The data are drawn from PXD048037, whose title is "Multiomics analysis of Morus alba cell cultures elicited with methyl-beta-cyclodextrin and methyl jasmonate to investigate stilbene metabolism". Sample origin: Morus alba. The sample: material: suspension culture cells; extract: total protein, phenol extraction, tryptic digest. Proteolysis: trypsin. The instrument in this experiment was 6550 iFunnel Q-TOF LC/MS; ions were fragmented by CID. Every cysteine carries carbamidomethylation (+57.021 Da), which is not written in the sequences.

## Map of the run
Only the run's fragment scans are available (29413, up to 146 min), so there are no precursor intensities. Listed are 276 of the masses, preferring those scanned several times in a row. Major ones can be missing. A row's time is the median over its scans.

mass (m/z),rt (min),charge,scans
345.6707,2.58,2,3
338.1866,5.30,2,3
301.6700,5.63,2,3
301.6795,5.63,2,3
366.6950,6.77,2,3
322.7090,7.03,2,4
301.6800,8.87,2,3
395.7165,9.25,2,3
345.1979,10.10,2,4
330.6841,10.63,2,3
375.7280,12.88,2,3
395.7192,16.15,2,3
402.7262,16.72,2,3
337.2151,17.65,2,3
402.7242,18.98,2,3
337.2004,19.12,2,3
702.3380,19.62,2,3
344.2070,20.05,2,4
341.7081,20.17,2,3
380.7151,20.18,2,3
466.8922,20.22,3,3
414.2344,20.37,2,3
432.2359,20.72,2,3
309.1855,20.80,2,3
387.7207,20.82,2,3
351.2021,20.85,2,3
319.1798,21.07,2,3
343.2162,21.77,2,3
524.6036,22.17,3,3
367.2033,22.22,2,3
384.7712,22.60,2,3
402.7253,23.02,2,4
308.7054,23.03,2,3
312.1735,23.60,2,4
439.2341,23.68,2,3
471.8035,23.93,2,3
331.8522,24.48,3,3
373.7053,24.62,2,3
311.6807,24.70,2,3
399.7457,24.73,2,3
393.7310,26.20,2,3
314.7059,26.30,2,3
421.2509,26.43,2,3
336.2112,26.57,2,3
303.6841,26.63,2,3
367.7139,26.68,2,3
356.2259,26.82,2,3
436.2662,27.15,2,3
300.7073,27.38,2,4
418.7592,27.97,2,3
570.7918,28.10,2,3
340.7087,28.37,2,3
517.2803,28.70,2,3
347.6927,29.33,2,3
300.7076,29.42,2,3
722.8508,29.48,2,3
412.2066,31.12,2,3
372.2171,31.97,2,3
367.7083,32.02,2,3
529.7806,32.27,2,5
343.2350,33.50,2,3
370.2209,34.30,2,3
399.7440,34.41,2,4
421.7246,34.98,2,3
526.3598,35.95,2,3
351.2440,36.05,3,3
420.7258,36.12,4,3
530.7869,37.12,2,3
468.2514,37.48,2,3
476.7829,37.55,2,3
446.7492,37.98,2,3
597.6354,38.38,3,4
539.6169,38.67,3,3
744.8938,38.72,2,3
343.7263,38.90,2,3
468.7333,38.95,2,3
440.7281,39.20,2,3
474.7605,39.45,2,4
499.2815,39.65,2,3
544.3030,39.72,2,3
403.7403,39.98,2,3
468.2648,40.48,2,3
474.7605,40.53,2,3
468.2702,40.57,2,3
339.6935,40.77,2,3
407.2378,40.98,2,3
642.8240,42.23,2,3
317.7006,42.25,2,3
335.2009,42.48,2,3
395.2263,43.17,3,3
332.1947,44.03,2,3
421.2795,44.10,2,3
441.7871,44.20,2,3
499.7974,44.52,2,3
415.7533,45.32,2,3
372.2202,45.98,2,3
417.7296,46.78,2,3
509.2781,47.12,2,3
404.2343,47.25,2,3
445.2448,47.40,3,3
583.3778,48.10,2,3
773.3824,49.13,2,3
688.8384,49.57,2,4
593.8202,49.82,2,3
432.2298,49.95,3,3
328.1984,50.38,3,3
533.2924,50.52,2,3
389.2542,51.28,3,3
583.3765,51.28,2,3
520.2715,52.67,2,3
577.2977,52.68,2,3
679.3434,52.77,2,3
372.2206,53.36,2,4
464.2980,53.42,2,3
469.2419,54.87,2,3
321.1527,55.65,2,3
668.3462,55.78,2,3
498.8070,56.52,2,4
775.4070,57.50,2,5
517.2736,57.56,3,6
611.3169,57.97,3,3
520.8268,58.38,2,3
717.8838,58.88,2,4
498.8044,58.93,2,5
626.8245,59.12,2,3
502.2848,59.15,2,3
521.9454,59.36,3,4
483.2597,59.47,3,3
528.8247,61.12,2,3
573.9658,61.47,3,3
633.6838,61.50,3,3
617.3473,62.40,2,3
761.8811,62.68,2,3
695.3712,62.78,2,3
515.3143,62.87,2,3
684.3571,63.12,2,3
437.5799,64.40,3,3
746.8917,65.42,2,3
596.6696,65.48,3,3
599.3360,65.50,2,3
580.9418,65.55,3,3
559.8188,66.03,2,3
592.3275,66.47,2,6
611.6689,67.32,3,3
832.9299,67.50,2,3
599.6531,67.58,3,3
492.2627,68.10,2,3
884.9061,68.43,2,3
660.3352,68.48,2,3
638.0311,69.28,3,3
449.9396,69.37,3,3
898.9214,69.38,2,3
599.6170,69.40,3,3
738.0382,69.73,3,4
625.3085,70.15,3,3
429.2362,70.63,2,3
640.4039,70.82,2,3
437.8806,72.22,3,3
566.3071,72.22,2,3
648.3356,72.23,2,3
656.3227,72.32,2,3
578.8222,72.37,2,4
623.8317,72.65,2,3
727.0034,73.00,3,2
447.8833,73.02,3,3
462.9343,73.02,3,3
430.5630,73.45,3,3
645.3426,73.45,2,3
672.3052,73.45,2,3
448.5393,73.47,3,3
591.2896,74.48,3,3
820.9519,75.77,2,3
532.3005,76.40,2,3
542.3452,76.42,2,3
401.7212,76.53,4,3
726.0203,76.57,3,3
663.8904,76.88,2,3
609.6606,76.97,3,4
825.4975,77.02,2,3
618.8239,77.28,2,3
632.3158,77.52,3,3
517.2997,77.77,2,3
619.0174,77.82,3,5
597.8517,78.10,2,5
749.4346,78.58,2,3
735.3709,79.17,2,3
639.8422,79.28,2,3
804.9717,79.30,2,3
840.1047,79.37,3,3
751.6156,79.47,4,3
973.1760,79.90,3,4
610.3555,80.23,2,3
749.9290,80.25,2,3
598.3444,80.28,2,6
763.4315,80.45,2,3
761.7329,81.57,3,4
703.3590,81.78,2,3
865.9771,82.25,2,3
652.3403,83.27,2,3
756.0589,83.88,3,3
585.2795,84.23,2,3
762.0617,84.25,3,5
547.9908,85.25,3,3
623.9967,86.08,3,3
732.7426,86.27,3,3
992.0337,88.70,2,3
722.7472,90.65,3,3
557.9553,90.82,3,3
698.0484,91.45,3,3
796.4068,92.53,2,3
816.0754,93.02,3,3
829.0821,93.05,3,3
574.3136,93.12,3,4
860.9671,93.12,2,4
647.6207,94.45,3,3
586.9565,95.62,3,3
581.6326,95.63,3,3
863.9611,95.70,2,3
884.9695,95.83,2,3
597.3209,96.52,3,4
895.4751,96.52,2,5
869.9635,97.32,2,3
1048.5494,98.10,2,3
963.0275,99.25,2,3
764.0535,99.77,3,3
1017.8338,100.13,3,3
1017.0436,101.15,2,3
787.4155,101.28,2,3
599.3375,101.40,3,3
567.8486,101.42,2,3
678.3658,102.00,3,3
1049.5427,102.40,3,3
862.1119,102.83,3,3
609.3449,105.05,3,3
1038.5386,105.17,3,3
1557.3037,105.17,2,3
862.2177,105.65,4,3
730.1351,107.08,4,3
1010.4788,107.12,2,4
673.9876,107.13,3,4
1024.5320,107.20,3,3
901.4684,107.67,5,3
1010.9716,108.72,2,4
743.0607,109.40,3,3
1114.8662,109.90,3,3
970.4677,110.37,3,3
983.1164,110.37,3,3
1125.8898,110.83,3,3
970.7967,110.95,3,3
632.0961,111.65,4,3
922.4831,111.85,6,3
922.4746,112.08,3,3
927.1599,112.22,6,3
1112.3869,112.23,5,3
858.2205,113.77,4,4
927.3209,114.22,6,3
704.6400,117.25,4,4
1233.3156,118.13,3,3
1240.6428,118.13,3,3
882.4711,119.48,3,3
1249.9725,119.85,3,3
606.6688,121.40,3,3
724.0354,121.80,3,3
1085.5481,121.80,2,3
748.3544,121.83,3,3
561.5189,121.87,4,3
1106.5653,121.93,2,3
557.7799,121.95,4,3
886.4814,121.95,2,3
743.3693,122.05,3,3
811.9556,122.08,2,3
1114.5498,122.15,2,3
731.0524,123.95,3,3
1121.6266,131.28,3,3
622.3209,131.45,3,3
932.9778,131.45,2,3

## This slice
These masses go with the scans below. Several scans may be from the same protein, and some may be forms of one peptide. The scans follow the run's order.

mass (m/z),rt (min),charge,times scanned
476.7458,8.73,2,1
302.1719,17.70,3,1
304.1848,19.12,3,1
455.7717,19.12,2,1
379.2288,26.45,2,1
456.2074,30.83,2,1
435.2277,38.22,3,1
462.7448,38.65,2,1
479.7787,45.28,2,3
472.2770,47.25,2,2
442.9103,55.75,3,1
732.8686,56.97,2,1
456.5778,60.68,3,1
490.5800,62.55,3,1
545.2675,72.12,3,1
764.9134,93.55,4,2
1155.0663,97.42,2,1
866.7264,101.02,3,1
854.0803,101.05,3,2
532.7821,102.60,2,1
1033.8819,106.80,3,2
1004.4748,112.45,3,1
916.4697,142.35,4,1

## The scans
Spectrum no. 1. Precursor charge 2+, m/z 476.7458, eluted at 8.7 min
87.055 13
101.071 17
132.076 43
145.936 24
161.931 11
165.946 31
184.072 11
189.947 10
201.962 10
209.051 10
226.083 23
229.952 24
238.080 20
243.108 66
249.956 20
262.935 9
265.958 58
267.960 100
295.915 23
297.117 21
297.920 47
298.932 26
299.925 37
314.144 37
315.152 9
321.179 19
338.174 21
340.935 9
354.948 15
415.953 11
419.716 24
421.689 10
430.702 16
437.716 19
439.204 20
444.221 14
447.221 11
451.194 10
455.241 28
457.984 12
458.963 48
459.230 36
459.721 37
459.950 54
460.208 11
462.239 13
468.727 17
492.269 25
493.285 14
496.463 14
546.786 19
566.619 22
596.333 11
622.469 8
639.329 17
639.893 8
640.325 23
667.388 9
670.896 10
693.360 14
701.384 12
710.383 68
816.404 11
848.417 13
Peaks accounted for:
87.06  a(1)
101.07  imm(Q)
226.08  b(2)-NH3
243.11  b(2)
297.12  b(3)-NH3
314.14  b(3)
492.27  y(4)
693.36  y(6)-NH3
710.38  y(6)
First choice: NQAFKSSK(+43.01) (weak) or NQAFK(+43.01)SSK (weak)
Same sequence; the site is what is uncertain.
Source protein: glutathione transferase (L484_009075, W9QWQ9, Morus notabilis)

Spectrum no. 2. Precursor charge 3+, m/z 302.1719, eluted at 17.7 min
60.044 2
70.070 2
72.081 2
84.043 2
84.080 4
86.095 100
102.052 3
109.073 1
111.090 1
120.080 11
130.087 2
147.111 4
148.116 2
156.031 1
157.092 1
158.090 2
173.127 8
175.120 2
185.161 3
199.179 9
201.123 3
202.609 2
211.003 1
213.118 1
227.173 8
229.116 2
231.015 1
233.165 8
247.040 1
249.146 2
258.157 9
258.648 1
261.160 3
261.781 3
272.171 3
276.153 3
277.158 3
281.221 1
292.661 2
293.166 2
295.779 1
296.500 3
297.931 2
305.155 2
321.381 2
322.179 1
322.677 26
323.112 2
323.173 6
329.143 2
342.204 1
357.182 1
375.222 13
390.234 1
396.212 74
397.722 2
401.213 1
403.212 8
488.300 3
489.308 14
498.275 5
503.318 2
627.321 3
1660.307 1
Peaks accounted for:
60.04  imm(S)
84.04  imm(E-H2O)
86.10  imm(L/I)
120.08  imm(F)
158.09  y(1)-NH3
175.12  y(1)
233.17  a(2)
249.15  y(4)-H2O(2+)
258.16  y(4)(2+)
261.16  b(2)
272.17  y(2)
296.50  prec-NH3(3+)
322.68  y(5)(2+)
357.18  b(6)-NH3(2+)
396.21  y(6)(2+)
498.28  y(4)-NH3
627.32  y(5)-NH3
First choice: LFESRPR (very strong)
Source protein: glutathione transferase (L484_009075, W9QWQ9, Morus notabilis)

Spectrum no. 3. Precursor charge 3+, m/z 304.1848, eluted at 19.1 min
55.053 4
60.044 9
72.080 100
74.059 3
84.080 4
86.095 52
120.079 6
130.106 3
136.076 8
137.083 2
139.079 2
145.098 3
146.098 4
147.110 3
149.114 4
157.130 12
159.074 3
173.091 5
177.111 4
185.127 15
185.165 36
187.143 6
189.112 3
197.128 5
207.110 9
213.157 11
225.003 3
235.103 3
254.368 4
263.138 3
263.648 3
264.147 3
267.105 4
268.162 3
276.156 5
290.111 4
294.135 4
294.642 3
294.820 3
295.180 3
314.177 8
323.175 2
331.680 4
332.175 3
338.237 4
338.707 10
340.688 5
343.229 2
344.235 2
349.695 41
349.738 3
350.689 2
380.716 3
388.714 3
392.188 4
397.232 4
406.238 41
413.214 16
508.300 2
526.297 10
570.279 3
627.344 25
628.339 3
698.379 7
Peaks accounted for:
72.08  imm(V)
74.06  y(1)(2+)
84.08  imm(K-NH3)
86.10  imm(L/I)
145.10  int AT-CO
147.11  y(1)
173.09  int AT
185.13  int LA
185.17  a(2)
207.11  y(3)(2+)
213.16  b(2)
263.65  y(4)(2+)
276.16  y(2)
314.18  y(5)(2+)
340.69  y(6)-H2O(2+)
349.70  y(6)(2+)
397.23  y(7)-H2O(2+)
406.24  y(7)(2+)
413.21  y(3)
526.30  y(4)
627.34  y(5)
698.38  y(6)
First choice: VLATLHEK (very strong)
Source protein: glutathione transferase (L484_009075, W9QWQ9, Morus notabilis)

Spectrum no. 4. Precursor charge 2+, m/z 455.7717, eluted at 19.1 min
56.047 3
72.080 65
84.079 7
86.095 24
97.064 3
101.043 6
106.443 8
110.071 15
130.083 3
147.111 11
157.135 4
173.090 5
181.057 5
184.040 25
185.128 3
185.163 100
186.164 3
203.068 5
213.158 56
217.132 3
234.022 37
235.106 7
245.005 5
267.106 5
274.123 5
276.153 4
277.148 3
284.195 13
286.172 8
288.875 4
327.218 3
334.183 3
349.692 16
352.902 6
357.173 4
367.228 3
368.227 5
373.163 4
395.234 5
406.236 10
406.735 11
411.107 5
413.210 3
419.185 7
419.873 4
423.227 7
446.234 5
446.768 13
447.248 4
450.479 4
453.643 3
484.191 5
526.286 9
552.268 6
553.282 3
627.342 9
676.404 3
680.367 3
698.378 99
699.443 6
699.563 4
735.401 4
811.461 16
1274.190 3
The same neutral mass as scan 3, in a different charge state and at about the same time. Recurring here: scan 3's b(2), y(1), y(2), y(3), y(5), y(6), y(6)(2+) and y(7)(2+).
Peaks accounted for:
72.08  imm(V)
84.08  imm(K-NH3)
86.10  imm(L/I)
110.07  imm(H)
130.08  y(1)-NH3
147.11  y(1)
173.09  int AT
185.13  int LA
185.16  a(2)
213.16  b(2)
267.11  int HE
276.15  y(2)
284.20  b(3)
286.17  int LAT
349.69  y(6)(2+)
367.23  b(4)-H2O
406.24  y(7)(2+)
413.21  y(3)
627.34  y(5)
680.37  y(6)-H2O
698.38  y(6)
811.46  y(7)
First choice: VLATLHEK (very strong)
Source protein: glutathione transferase (L484_009075, W9QWQ9, Morus notabilis)

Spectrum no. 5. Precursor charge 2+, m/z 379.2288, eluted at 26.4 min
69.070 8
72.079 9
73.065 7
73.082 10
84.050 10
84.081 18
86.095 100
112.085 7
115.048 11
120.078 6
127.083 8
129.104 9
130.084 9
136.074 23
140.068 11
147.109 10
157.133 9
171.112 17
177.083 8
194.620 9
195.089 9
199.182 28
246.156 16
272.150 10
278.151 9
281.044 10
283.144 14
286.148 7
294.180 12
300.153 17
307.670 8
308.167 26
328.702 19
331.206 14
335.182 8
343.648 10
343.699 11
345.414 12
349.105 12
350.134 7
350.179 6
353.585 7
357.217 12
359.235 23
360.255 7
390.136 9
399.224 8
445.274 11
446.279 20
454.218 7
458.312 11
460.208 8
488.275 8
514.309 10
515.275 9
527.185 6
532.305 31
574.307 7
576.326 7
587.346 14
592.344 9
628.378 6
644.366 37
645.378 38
Peaks accounted for:
72.08  imm(V)
86.10  imm(L/I)
171.11  b(2)
246.16  y(2)
294.18  y(5)(2+)
300.15  b(3)
359.24  y(3)
399.22  b(4)
458.31  y(4)
587.35  y(5)
644.37  y(6)
First choice: IGEVIAR (weak)
Source protein: urease (L484_006750, W9RK76, Morus notabilis), if the peptide is right

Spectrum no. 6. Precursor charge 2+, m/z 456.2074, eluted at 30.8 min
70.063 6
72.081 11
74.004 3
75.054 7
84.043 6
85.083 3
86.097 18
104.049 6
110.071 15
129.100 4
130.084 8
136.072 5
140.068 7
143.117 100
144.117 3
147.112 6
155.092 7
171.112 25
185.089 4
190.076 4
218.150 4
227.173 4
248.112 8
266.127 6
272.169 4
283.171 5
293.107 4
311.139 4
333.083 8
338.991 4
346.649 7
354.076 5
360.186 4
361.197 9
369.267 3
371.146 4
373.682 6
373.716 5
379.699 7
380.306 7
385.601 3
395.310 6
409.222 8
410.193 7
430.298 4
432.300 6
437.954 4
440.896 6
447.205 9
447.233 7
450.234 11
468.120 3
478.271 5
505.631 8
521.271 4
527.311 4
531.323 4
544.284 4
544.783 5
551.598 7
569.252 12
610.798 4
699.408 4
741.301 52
Peaks accounted for:
86.10  imm(L/I)
143.12  a(2)
171.11  b(2)
371.15  y(6)(2+)
409.22  y(3)
447.21  prec-H2O(2+)
569.25  y(4)
741.30  y(6)
First choice: GIGDCFSR (strong)
Source protein: ADP/ATP translocase (L484_015275, W9RQZ1, Morus notabilis)

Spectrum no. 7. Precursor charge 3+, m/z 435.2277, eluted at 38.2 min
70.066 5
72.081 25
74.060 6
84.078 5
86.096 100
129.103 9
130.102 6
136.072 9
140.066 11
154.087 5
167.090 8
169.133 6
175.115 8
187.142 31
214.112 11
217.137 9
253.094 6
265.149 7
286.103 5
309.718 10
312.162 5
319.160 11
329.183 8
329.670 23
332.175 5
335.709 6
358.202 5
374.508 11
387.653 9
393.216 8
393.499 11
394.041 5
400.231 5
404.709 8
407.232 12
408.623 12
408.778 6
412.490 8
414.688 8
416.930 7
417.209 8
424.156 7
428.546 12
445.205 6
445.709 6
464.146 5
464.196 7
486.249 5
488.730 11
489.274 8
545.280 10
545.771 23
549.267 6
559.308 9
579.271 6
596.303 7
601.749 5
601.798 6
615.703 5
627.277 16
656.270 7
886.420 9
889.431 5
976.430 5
Peaks accounted for:
72.08  imm(V)
74.06  y(1)(2+)
86.10  imm(L/I)
129.10  y(1)-H2O
187.14  a(2)
319.16  y(3)
424.16  int GNHD
445.21  y(8)(2+)
445.71  y(8)(2+) M+1
488.73  y(9)(2+)
545.28  y(10)(2+)
579.27  b(11)(2+)
627.28  y(6)
889.43  y(8)
976.43  y(9)
First choice: LTLSYVGNHDGK (strong)
Source protein: Purple acid phosphatase (L484_000649, W9SPY4, Morus notabilis)

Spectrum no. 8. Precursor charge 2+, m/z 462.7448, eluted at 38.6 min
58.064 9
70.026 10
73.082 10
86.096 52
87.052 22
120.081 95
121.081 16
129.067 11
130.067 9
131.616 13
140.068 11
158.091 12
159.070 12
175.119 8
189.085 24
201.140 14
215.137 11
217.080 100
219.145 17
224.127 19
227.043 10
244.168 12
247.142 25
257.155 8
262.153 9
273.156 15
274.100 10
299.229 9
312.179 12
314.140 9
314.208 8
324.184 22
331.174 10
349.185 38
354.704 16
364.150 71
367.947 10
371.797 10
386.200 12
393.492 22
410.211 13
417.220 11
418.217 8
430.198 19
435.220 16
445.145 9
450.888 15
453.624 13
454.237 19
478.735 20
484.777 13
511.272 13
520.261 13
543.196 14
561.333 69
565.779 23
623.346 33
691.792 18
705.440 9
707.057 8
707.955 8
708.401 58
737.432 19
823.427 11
Peaks accounted for:
86.10  imm(L/I)
120.08  imm(F)
158.09  y(1)-NH3
175.12  y(1)
189.09  a(2)
217.08  b(2)
247.14  int FV
262.15  y(2)
331.17  y(3)-H2O
349.19  y(3)
354.70  y(6)(2+)
364.15  b(3)
561.33  y(5)
708.40  y(6)
823.43  y(7)
First choice: TDFVLSSR (very strong)
Source protein: Expansin-like A1 (L484_014354, W9RTP1, Morus notabilis)

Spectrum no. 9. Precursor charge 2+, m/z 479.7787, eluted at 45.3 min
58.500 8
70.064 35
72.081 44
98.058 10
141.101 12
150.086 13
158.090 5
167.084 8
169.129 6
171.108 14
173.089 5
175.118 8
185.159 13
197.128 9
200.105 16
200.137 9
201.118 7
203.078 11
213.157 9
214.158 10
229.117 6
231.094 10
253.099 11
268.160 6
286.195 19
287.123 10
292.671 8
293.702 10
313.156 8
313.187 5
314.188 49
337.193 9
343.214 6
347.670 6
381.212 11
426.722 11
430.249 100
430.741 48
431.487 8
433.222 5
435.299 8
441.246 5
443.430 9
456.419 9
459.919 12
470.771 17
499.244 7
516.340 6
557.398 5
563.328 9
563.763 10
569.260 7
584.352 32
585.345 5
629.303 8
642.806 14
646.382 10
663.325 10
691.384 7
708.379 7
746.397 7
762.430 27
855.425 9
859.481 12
Peaks accounted for:
70.06  imm(P)
72.08  imm(V)
158.09  y(1)-NH3
175.12  y(1)
197.13  b(2)
268.16  b(3)
313.19  int ALQ
430.25  y(8)(2+)
433.22  y(3)-NH3
470.77  prec-H2O(2+)
563.33  y(4)
691.38  y(6)
762.43  y(7)
859.48  y(8)
First choice: VPAGALQFR (very strong)
Source protein: Expansin-like A1 (L484_014354, W9RTP1, Morus notabilis)

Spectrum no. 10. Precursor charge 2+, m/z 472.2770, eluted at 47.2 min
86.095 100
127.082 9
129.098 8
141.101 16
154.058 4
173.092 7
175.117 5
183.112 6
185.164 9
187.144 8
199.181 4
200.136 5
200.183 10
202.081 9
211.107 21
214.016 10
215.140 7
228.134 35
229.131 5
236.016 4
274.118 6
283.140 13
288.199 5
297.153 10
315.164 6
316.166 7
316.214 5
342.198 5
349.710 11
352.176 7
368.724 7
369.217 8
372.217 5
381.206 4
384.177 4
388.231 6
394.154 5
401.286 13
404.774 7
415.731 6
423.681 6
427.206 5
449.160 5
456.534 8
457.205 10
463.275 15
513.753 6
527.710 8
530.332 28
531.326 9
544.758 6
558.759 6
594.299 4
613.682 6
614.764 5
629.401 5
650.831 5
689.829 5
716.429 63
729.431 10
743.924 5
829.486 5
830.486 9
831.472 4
Peaks accounted for:
86.10  imm(L/I)
175.12  y(1)
200.14  a(2)
202.08  int NS
211.11  b(2)-NH3
228.13  b(2)
288.20  y(2)
297.15  b(3)-H2O
315.16  b(3)
349.71  y(6)-H2O(2+)
401.29  y(3)
463.28  prec-H2O(2+)
530.33  y(4)
629.40  y(5)
716.43  y(6)
830.49  y(7)
First choice: LNSVELIR (strong)
Source protein: TOM1-like protein 2 (L484_019679, W9QN04, Morus notabilis)

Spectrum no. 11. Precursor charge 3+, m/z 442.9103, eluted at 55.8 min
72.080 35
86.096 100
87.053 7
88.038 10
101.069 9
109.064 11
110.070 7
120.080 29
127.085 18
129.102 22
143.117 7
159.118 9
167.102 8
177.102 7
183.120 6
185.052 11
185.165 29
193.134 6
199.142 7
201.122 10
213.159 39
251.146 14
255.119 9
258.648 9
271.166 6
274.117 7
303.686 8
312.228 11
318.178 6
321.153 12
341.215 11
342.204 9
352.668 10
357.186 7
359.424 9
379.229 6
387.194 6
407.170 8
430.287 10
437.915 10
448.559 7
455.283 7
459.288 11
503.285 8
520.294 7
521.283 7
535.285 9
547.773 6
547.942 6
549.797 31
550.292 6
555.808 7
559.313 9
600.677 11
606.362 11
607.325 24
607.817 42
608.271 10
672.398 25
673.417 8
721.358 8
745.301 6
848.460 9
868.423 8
Peaks accounted for:
86.10  imm(L/I)
88.04  imm(D)
101.07  imm(Q)
110.07  imm(H)
120.08  imm(F)
129.10  y(1)-H2O
201.12  a(2)
303.69  y(5)(2+)
318.18  int GFL
342.20  b(3)
352.67  b(7)-NH3(2+)
459.29  y(4)
549.80  y(10)(2+)
606.36  y(5)
607.33  y(11)(2+)
721.36  b(7)
848.46  y(8)
868.42  b(8)
First choice: LDLHNAGFLAQK (very strong)
Source protein: urease (L484_006750, W9RK76, Morus notabilis)

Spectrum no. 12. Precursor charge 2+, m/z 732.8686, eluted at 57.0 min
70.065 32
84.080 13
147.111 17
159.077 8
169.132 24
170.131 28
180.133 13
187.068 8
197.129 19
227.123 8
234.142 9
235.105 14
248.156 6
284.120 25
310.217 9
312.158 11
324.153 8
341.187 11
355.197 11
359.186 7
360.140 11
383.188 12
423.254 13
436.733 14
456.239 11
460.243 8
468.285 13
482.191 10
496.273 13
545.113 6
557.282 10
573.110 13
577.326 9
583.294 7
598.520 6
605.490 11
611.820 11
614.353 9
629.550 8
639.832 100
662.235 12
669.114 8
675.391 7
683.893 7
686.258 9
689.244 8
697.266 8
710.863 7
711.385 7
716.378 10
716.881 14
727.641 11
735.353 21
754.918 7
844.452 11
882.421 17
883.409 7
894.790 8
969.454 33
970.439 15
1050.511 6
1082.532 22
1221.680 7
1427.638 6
Peaks accounted for:
70.07  imm(P)
84.08  imm(K-NH3)
147.11  y(1)
159.08  a(2)
187.07  b(2)
248.16  y(2)
284.12  b(3)
355.20  a(4)
359.19  y(3)-NH3
360.14  int TEE
383.19  b(4)
496.27  b(5)
583.29  b(6)
639.83  y(11)(2+)
735.35  y(6)
882.42  y(7)
969.45  y(8)
1082.53  y(9)
First choice: DAPVLSFTEEQTK (very strong)
Source protein: TOM1-like protein 2 (L484_019679, W9QN04, Morus notabilis)

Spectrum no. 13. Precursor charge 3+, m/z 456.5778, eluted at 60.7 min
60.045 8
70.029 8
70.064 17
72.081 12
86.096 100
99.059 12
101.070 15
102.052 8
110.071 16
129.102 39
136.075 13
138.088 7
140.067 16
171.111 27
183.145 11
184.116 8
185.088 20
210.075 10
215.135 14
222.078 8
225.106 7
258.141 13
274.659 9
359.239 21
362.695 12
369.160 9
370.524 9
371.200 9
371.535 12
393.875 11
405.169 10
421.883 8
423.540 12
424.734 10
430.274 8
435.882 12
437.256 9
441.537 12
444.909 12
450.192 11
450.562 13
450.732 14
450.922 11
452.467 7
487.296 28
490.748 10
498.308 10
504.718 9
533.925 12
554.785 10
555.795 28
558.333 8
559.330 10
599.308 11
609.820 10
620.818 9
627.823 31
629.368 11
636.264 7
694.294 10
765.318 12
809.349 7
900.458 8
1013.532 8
Peaks accounted for:
60.05  imm(S)
70.06  imm(P)
86.10  imm(L/I)
110.07  imm(H)
129.10  y(1)-H2O
171.11  b(2)
258.14  b(3)
450.73  y(7)(2+)
498.31  y(4)
555.80  y(9)(2+)
599.31  y(10)(2+)
627.82  y(11)(2+)
900.46  y(7)
1013.53  y(8)
First choice: LGSPLSWEHITK (strong)
Source protein: Aspartate aminotransferase (L484_010371, W9RZ69, Morus notabilis)

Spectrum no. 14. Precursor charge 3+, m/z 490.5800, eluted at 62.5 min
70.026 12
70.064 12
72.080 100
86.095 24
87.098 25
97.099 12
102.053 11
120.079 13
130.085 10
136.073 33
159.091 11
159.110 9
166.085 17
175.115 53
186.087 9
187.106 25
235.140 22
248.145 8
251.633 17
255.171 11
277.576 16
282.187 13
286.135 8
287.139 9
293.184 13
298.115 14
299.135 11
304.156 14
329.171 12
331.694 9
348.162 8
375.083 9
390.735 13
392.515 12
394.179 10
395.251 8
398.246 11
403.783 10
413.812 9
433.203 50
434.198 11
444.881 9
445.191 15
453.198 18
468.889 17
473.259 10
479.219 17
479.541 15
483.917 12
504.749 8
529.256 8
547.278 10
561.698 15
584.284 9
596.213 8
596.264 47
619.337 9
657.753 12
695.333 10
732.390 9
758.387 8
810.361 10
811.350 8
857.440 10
Peaks accounted for:
72.08  imm(V)
86.10  imm(L/I)
102.05  imm(E)
120.08  imm(F)
136.07  imm(Y)
175.12  y(1)
287.14  y(2)-NH3
304.16  y(2)
348.16  y(5)(2+)
433.20  y(3)
547.28  b(4)
596.26  y(4)
695.33  y(5)
758.39  b(6)-NH3
810.36  y(6)
857.44  b(7)-NH3
First choice: FEK(+43.01)VLDVYEER (weak) or (+43.01)-FEKVLDVYEER (very weak)
Same sequence; the site is what is uncertain.
Source protein: glutathione transferase (L484_009075, W9QWQ9, Morus notabilis)

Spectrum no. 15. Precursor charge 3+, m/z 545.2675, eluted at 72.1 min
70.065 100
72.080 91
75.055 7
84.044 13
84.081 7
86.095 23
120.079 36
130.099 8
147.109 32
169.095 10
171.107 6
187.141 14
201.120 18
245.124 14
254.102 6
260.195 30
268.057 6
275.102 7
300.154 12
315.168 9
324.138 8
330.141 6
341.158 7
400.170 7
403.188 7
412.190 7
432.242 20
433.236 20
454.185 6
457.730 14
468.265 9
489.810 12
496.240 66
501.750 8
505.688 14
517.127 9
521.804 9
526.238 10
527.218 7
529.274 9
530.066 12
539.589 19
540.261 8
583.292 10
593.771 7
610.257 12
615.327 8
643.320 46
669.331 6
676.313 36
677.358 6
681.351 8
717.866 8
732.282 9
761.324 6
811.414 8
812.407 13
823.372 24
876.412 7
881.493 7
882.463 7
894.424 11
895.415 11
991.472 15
Peaks accounted for:
70.07  imm(P)
72.08  imm(V)
84.04  imm(E-H2O)
84.08  imm(K-NH3)
86.10  imm(L/I)
120.08  imm(F)
169.10  int PA
260.20  y(2)
341.16  b(3)-H2O
403.19  y(7)-H2O(2+)
412.19  y(7)(2+)
432.24  y(4)
496.24  y(9)(2+)
526.24  b(5)-H2O
527.22  b(5)-NH3
529.27  int PFGQV
539.59  prec-NH3(3+)
615.33  a(6)
643.32  b(6)
676.31  y(6)
811.41  b(8)
823.37  y(7)
876.41  y(8)-H2O
894.42  y(8)
991.47  y(9)
First choice: NPFGQVPAFEDGDLK (strong)
Source protein: glutathione transferase (L484_009075, W9QWQ9, Morus notabilis)

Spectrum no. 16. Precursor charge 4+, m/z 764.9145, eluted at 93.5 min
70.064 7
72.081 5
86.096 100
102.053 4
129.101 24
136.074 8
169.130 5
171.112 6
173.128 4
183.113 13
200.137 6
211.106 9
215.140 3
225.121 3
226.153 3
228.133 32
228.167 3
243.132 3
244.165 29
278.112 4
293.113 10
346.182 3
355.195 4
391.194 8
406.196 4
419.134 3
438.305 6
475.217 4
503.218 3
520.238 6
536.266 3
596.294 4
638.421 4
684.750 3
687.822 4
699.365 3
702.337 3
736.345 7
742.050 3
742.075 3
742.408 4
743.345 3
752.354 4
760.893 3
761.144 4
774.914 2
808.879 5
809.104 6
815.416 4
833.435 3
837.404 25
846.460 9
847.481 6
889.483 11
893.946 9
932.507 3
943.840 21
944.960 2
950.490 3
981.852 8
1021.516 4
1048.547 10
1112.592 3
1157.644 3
Peaks accounted for:
70.06  imm(P)
72.08  imm(V)
86.10  imm(L/I)
102.05  imm(E)
129.10  y(1)-H2O
136.07  imm(Y)
171.11  int LG
200.14  a(2)
211.11  b(2)-NH3
215.14  int LT
225.12  int EL-H2O
226.15  y(2)-H2O
228.13  b(2)
243.13  int EL
244.17  y(2)
278.11  int NY
293.11  int YE
355.20  y(3)-H2O
391.19  b(3)
406.20  int YEL
438.31  int KPVI
503.22  b(4)-NH3
520.24  b(4)
536.27  y(4)
596.29  y(16)(3+)
687.82  y(12)(2+)
699.37  y(19)(3+)
736.35  y(6)
742.08  y(20)(3+)
742.41  y(20)(3+) M+1
743.35  y(13)-H2O(2+)
752.35  y(13)(2+)
808.88  y(14)(2+)
815.42  b(7)-H2O
833.44  b(7)
837.40  y(15)(2+)
846.46  y(23)(3+)
889.48  y(24)(3+)
893.95  y(16)(2+)
943.84  y(25)(3+)
950.49  y(17)(2+)
981.85  y(26)(3+)
1021.52  y(9)
1048.55  y(19)(2+)
1112.59  y(20)(2+)
1157.64  b(10)
First choice: LNYELTVKPVILGLETDHSVVAEYEPK (very strong)
Source protein: glutathione transferase (L484_009075, W9QWQ9, Morus notabilis)

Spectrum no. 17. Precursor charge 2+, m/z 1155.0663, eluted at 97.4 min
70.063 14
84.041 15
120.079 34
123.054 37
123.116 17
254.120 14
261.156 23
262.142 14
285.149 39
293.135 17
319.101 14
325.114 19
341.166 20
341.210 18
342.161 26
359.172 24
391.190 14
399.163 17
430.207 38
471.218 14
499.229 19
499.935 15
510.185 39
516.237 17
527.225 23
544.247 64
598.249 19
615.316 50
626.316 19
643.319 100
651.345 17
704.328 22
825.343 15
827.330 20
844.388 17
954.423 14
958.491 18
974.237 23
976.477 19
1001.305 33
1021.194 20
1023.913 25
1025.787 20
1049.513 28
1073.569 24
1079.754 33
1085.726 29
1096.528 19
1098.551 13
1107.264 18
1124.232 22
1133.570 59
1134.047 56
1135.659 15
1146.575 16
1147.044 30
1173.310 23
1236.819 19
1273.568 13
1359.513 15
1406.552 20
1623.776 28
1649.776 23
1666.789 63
Peaks accounted for:
70.06  imm(P)
120.08  imm(F)
341.17  b(3)-H2O
359.17  b(3)
391.19  y(3)
399.16  b(4)-NH3
430.21  int PFGQ
527.23  b(5)-NH3
544.25  b(5)
643.32  b(6)
651.35  y(5)
958.49  b(9)
1049.51  y(18)(2+)
1649.78  y(14)-NH3
1666.79  y(14)
First choice: NPFGQVPAFEDGDLK(+43.01)LFESR (very weak)
Source protein: glutathione transferase (L484_009075, W9QWQ9, Morus notabilis), if the peptide is right

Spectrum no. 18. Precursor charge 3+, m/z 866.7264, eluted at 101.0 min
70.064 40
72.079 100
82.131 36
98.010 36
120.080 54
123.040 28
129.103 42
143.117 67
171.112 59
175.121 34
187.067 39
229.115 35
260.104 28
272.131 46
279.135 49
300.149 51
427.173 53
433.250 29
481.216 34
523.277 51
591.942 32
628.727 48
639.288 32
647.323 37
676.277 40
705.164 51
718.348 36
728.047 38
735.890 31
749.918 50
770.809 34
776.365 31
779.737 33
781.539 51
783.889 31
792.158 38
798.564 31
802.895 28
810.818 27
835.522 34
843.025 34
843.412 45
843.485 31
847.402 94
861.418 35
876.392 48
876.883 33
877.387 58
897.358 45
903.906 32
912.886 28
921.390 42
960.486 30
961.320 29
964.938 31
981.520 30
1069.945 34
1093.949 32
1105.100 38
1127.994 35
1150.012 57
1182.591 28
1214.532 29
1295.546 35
Peaks accounted for:
72.08  imm(V)
143.12  a(2)
171.11  b(2)
175.12  y(1)
647.32  y(5)
776.37  y(6)
847.40  y(7)
877.39  y(16)(2+)
960.49  y(8)
1150.01  y(21)(2+)
1214.53  y(22)(2+)
First choice: AVELDTESDGAEIQAALAEWTGQR with a calcium ion in place of two protons (+37.947 Da); the site is not settled (weak)
Source protein: Glutaredoxin (L484_020532, W9SBA6, Morus notabilis), if the peptide is right

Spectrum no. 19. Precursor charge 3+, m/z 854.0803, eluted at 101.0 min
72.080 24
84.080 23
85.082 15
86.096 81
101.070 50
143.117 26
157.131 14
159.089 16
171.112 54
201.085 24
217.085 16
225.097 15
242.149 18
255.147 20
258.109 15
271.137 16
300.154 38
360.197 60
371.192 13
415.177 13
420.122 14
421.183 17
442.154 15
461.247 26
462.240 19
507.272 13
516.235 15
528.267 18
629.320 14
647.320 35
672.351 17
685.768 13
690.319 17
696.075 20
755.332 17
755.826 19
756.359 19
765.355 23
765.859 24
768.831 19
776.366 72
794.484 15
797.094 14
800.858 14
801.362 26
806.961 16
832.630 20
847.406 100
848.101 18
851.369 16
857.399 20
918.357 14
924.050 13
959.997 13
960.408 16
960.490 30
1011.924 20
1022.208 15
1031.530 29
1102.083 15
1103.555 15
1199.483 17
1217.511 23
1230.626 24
Peaks accounted for:
72.08  imm(V)
86.10  imm(L/I)
101.07  imm(Q)
143.12  a(2)
159.09  imm(W)
171.11  b(2)
201.09  int AE
242.15  int IQ
258.11  int GAE
271.14  int QAA
300.15  b(3)
360.20  y(3)
371.19  int EIQ
461.25  y(4)
507.27  y(9)-H2O(2+)
528.27  b(5)
629.32  b(6)
647.32  y(5)
672.35  y(12)(2+)
776.37  y(6)
847.41  y(7)
960.41  b(9)
960.49  y(8)
1031.53  y(9)
1199.48  b(12)-H2O
1217.51  b(12)
1230.63  y(11)
First choice: AVELDTESDGAEIQAALAEWTGQR (very strong)
Source protein: Glutaredoxin (L484_020532, W9SBA6, Morus notabilis)

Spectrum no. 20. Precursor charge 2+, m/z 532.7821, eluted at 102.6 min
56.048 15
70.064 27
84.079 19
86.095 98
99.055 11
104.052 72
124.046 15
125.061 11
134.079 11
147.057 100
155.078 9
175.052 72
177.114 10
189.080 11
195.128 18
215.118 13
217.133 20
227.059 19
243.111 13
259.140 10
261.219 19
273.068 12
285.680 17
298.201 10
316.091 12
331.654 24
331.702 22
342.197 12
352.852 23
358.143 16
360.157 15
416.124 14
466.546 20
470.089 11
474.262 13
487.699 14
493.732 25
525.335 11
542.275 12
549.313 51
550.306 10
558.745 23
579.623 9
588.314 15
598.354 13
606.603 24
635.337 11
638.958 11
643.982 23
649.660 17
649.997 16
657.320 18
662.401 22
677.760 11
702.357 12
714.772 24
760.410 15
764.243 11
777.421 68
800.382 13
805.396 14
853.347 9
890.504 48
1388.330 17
Peaks accounted for:
86.10  imm(L/I)
104.05  imm(M)
147.06  a(1)
175.05  b(1)
331.70  y(5)(2+)
549.31  y(4)
662.40  y(5)
777.42  y(6)
890.50  y(7)
First choice: (+43.01)-MLDINLFR (strong)
Source protein: serine--tRNA ligase (L484_001167, W9RWJ2, Morus notabilis)

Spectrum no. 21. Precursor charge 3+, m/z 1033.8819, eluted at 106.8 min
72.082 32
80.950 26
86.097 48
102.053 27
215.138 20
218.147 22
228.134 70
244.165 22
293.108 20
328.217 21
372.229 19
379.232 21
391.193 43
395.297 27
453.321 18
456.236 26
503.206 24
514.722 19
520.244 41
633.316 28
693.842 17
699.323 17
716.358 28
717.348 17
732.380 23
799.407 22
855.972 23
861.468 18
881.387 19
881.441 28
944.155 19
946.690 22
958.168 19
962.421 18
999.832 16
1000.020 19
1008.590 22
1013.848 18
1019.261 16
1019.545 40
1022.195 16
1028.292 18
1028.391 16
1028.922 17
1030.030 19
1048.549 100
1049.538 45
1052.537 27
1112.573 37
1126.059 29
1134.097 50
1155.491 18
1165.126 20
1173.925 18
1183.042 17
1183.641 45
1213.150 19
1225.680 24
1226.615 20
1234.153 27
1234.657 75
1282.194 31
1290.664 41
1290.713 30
Peaks accounted for:
72.08  imm(V)
86.10  imm(L/I)
228.13  b(2)
244.17  y(2)
391.19  b(3)
503.21  b(4)-NH3
520.24  b(4)
633.32  b(5)
716.36  b(6)-H2O
717.35  b(6)-NH3
958.17  y(25)(3+)
1000.02  y(18)(2+)
1048.55  y(19)(2+)
1134.10  y(20)(2+)
1183.64  y(21)(2+)
1234.15  y(22)(2+)
1234.66  y(22)(2+) M+1
1282.19  y(23)-NH3(2+)
1290.71  y(23)(2+)
First choice: LNYELTVK(+43.01)PVILGLETDHSVVAEYEPK (weak)
Source protein: glutathione transferase (L484_009075, W9QWQ9, Morus notabilis), if the peptide is right

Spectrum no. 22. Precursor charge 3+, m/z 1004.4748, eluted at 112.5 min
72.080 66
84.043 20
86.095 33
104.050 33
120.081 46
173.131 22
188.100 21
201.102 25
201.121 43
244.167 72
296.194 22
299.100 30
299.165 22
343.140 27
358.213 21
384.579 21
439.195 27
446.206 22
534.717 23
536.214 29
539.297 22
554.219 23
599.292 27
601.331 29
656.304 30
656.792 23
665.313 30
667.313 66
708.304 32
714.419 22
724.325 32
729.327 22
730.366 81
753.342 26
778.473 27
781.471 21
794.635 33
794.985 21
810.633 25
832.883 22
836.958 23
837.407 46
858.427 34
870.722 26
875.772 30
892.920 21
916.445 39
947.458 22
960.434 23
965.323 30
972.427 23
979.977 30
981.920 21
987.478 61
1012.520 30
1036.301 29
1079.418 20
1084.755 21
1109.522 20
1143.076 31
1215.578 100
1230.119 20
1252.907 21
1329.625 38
Peaks accounted for: none made
First choice: not identified

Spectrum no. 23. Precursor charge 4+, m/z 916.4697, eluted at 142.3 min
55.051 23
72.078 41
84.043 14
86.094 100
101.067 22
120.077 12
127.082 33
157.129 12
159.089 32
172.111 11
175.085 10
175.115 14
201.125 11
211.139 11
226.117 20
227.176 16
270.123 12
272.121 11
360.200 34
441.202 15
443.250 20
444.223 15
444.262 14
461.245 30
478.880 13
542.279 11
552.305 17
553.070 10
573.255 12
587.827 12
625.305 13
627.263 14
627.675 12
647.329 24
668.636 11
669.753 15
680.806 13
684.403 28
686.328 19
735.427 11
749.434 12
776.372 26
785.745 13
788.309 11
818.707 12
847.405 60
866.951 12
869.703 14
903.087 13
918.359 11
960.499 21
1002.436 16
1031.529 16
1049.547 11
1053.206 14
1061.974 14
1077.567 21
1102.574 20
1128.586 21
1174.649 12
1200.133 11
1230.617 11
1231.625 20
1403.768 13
Peaks accounted for:
84.04  imm(E-H2O)
86.09  imm(L/I)
159.09  imm(W)
201.13  int LS
227.18  b(2)
360.20  y(3)
443.25  b(4)
444.22  y(4)-NH3
461.25  y(4)
552.31  b(10)(2+)
587.83  b(11)(2+)
647.33  y(5)
684.40  b(7)
749.43  b(14)-H2O(2+)
776.37  y(6)
847.41  y(7)
960.50  y(8)
1031.53  y(9)
1102.57  y(10)
1174.65  b(11)
1230.62  y(11)
First choice: LLSELGATFK(+43.01)AVELDTESDGAEIQAALAEWTGQR (weak)
Source protein: Glutaredoxin (L484_020532, W9SBA6, Morus notabilis), if the peptide is right

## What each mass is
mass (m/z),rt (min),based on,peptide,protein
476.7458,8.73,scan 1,NQAFKSSK(+43.01) (site uncertain),glutathione transferase (W9QWQ9)
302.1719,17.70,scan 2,LFESRPR,glutathione transferase (W9QWQ9)
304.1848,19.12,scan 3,VLATLHEK,glutathione transferase (W9QWQ9)
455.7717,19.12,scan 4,VLATLHEK,glutathione transferase (W9QWQ9)
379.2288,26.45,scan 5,IGEVIAR (uncertain),"urease (W9RK76), if the peptide is right"
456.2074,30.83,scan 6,GIGDCFSR,ADP/ATP translocase (W9RQZ1)
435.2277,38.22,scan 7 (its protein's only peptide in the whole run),LTLSYVGNHDGK,Purple acid phosphatase (W9SPY4) (rests on one peptide)
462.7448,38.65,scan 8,TDFVLSSR,Expansin-like A1 (W9RTP1)
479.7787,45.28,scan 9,VPAGALQFR,Expansin-like A1 (W9RTP1)
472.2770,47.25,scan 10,LNSVELIR,TOM1-like protein 2 (W9QN04)
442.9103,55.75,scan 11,LDLHNAGFLAQK,urease (W9RK76)
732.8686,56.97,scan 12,DAPVLSFTEEQTK,TOM1-like protein 2 (W9QN04)
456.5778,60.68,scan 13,LGSPLSWEHITK,Aspartate aminotransferase (W9RZ69)
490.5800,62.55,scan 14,FEK(+43.01)VLDVYEER (site uncertain),glutathione transferase (W9QWQ9)
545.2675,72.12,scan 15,NPFGQVPAFEDGDLK,glutathione transferase (W9QWQ9)
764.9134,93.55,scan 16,LNYELTVKPVILGLETDHSVVAEYEPK,glutathione transferase (W9QWQ9)
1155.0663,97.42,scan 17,NPFGQVPAFEDGDLK(+43.01)LFESR (only a guess),"glutathione transferase (W9QWQ9), if the peptide is right"
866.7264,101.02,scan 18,AVELDTESDGAEIQAALAEWTGQR + a calcium ion in place of two protons (+37.947 Da) (site open) (only a guess),"Glutaredoxin (W9SBA6), if the peptide is right"
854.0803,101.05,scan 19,AVELDTESDGAEIQAALAEWTGQR,Glutaredoxin (W9SBA6)
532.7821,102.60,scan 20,(+43.01)-MLDINLFR,serine--tRNA ligase (W9RWJ2)
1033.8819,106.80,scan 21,LNYELTVK(+43.01)PVILGLETDHSVVAEYEPK (only a guess),"glutathione transferase (W9QWQ9), if the peptide is right"
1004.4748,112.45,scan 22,no label,-
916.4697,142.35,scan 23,LLSELGATFK(+43.01)AVELDTESDGAEIQAALAEWTGQR (only a guess),"Glutaredoxin (W9SBA6), if the peptide is right"

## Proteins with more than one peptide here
- Scans 1, 2, 3, 4, 14, 15 and 16: 6 peptides of glutathione transferase (L484_009075, W9QWQ9, Morus notabilis). These scans cover residues 18-25, 50-64, 115-152, 186-192 and 214-221 of its 223 residues. Scans 17 and 21 may belong here too.
- Scans 8 and 9: 2 peptides of Expansin-like A1 (L484_014354, W9RTP1, Morus notabilis). These scans cover residues 103-110 and 202-210 of its 261 residues.
- Scans 10 and 12: 2 peptides of TOM1-like protein 2 (L484_019679, W9QN04, Morus notabilis). These scans cover residues 80-87 and 220-232 of its 400 residues.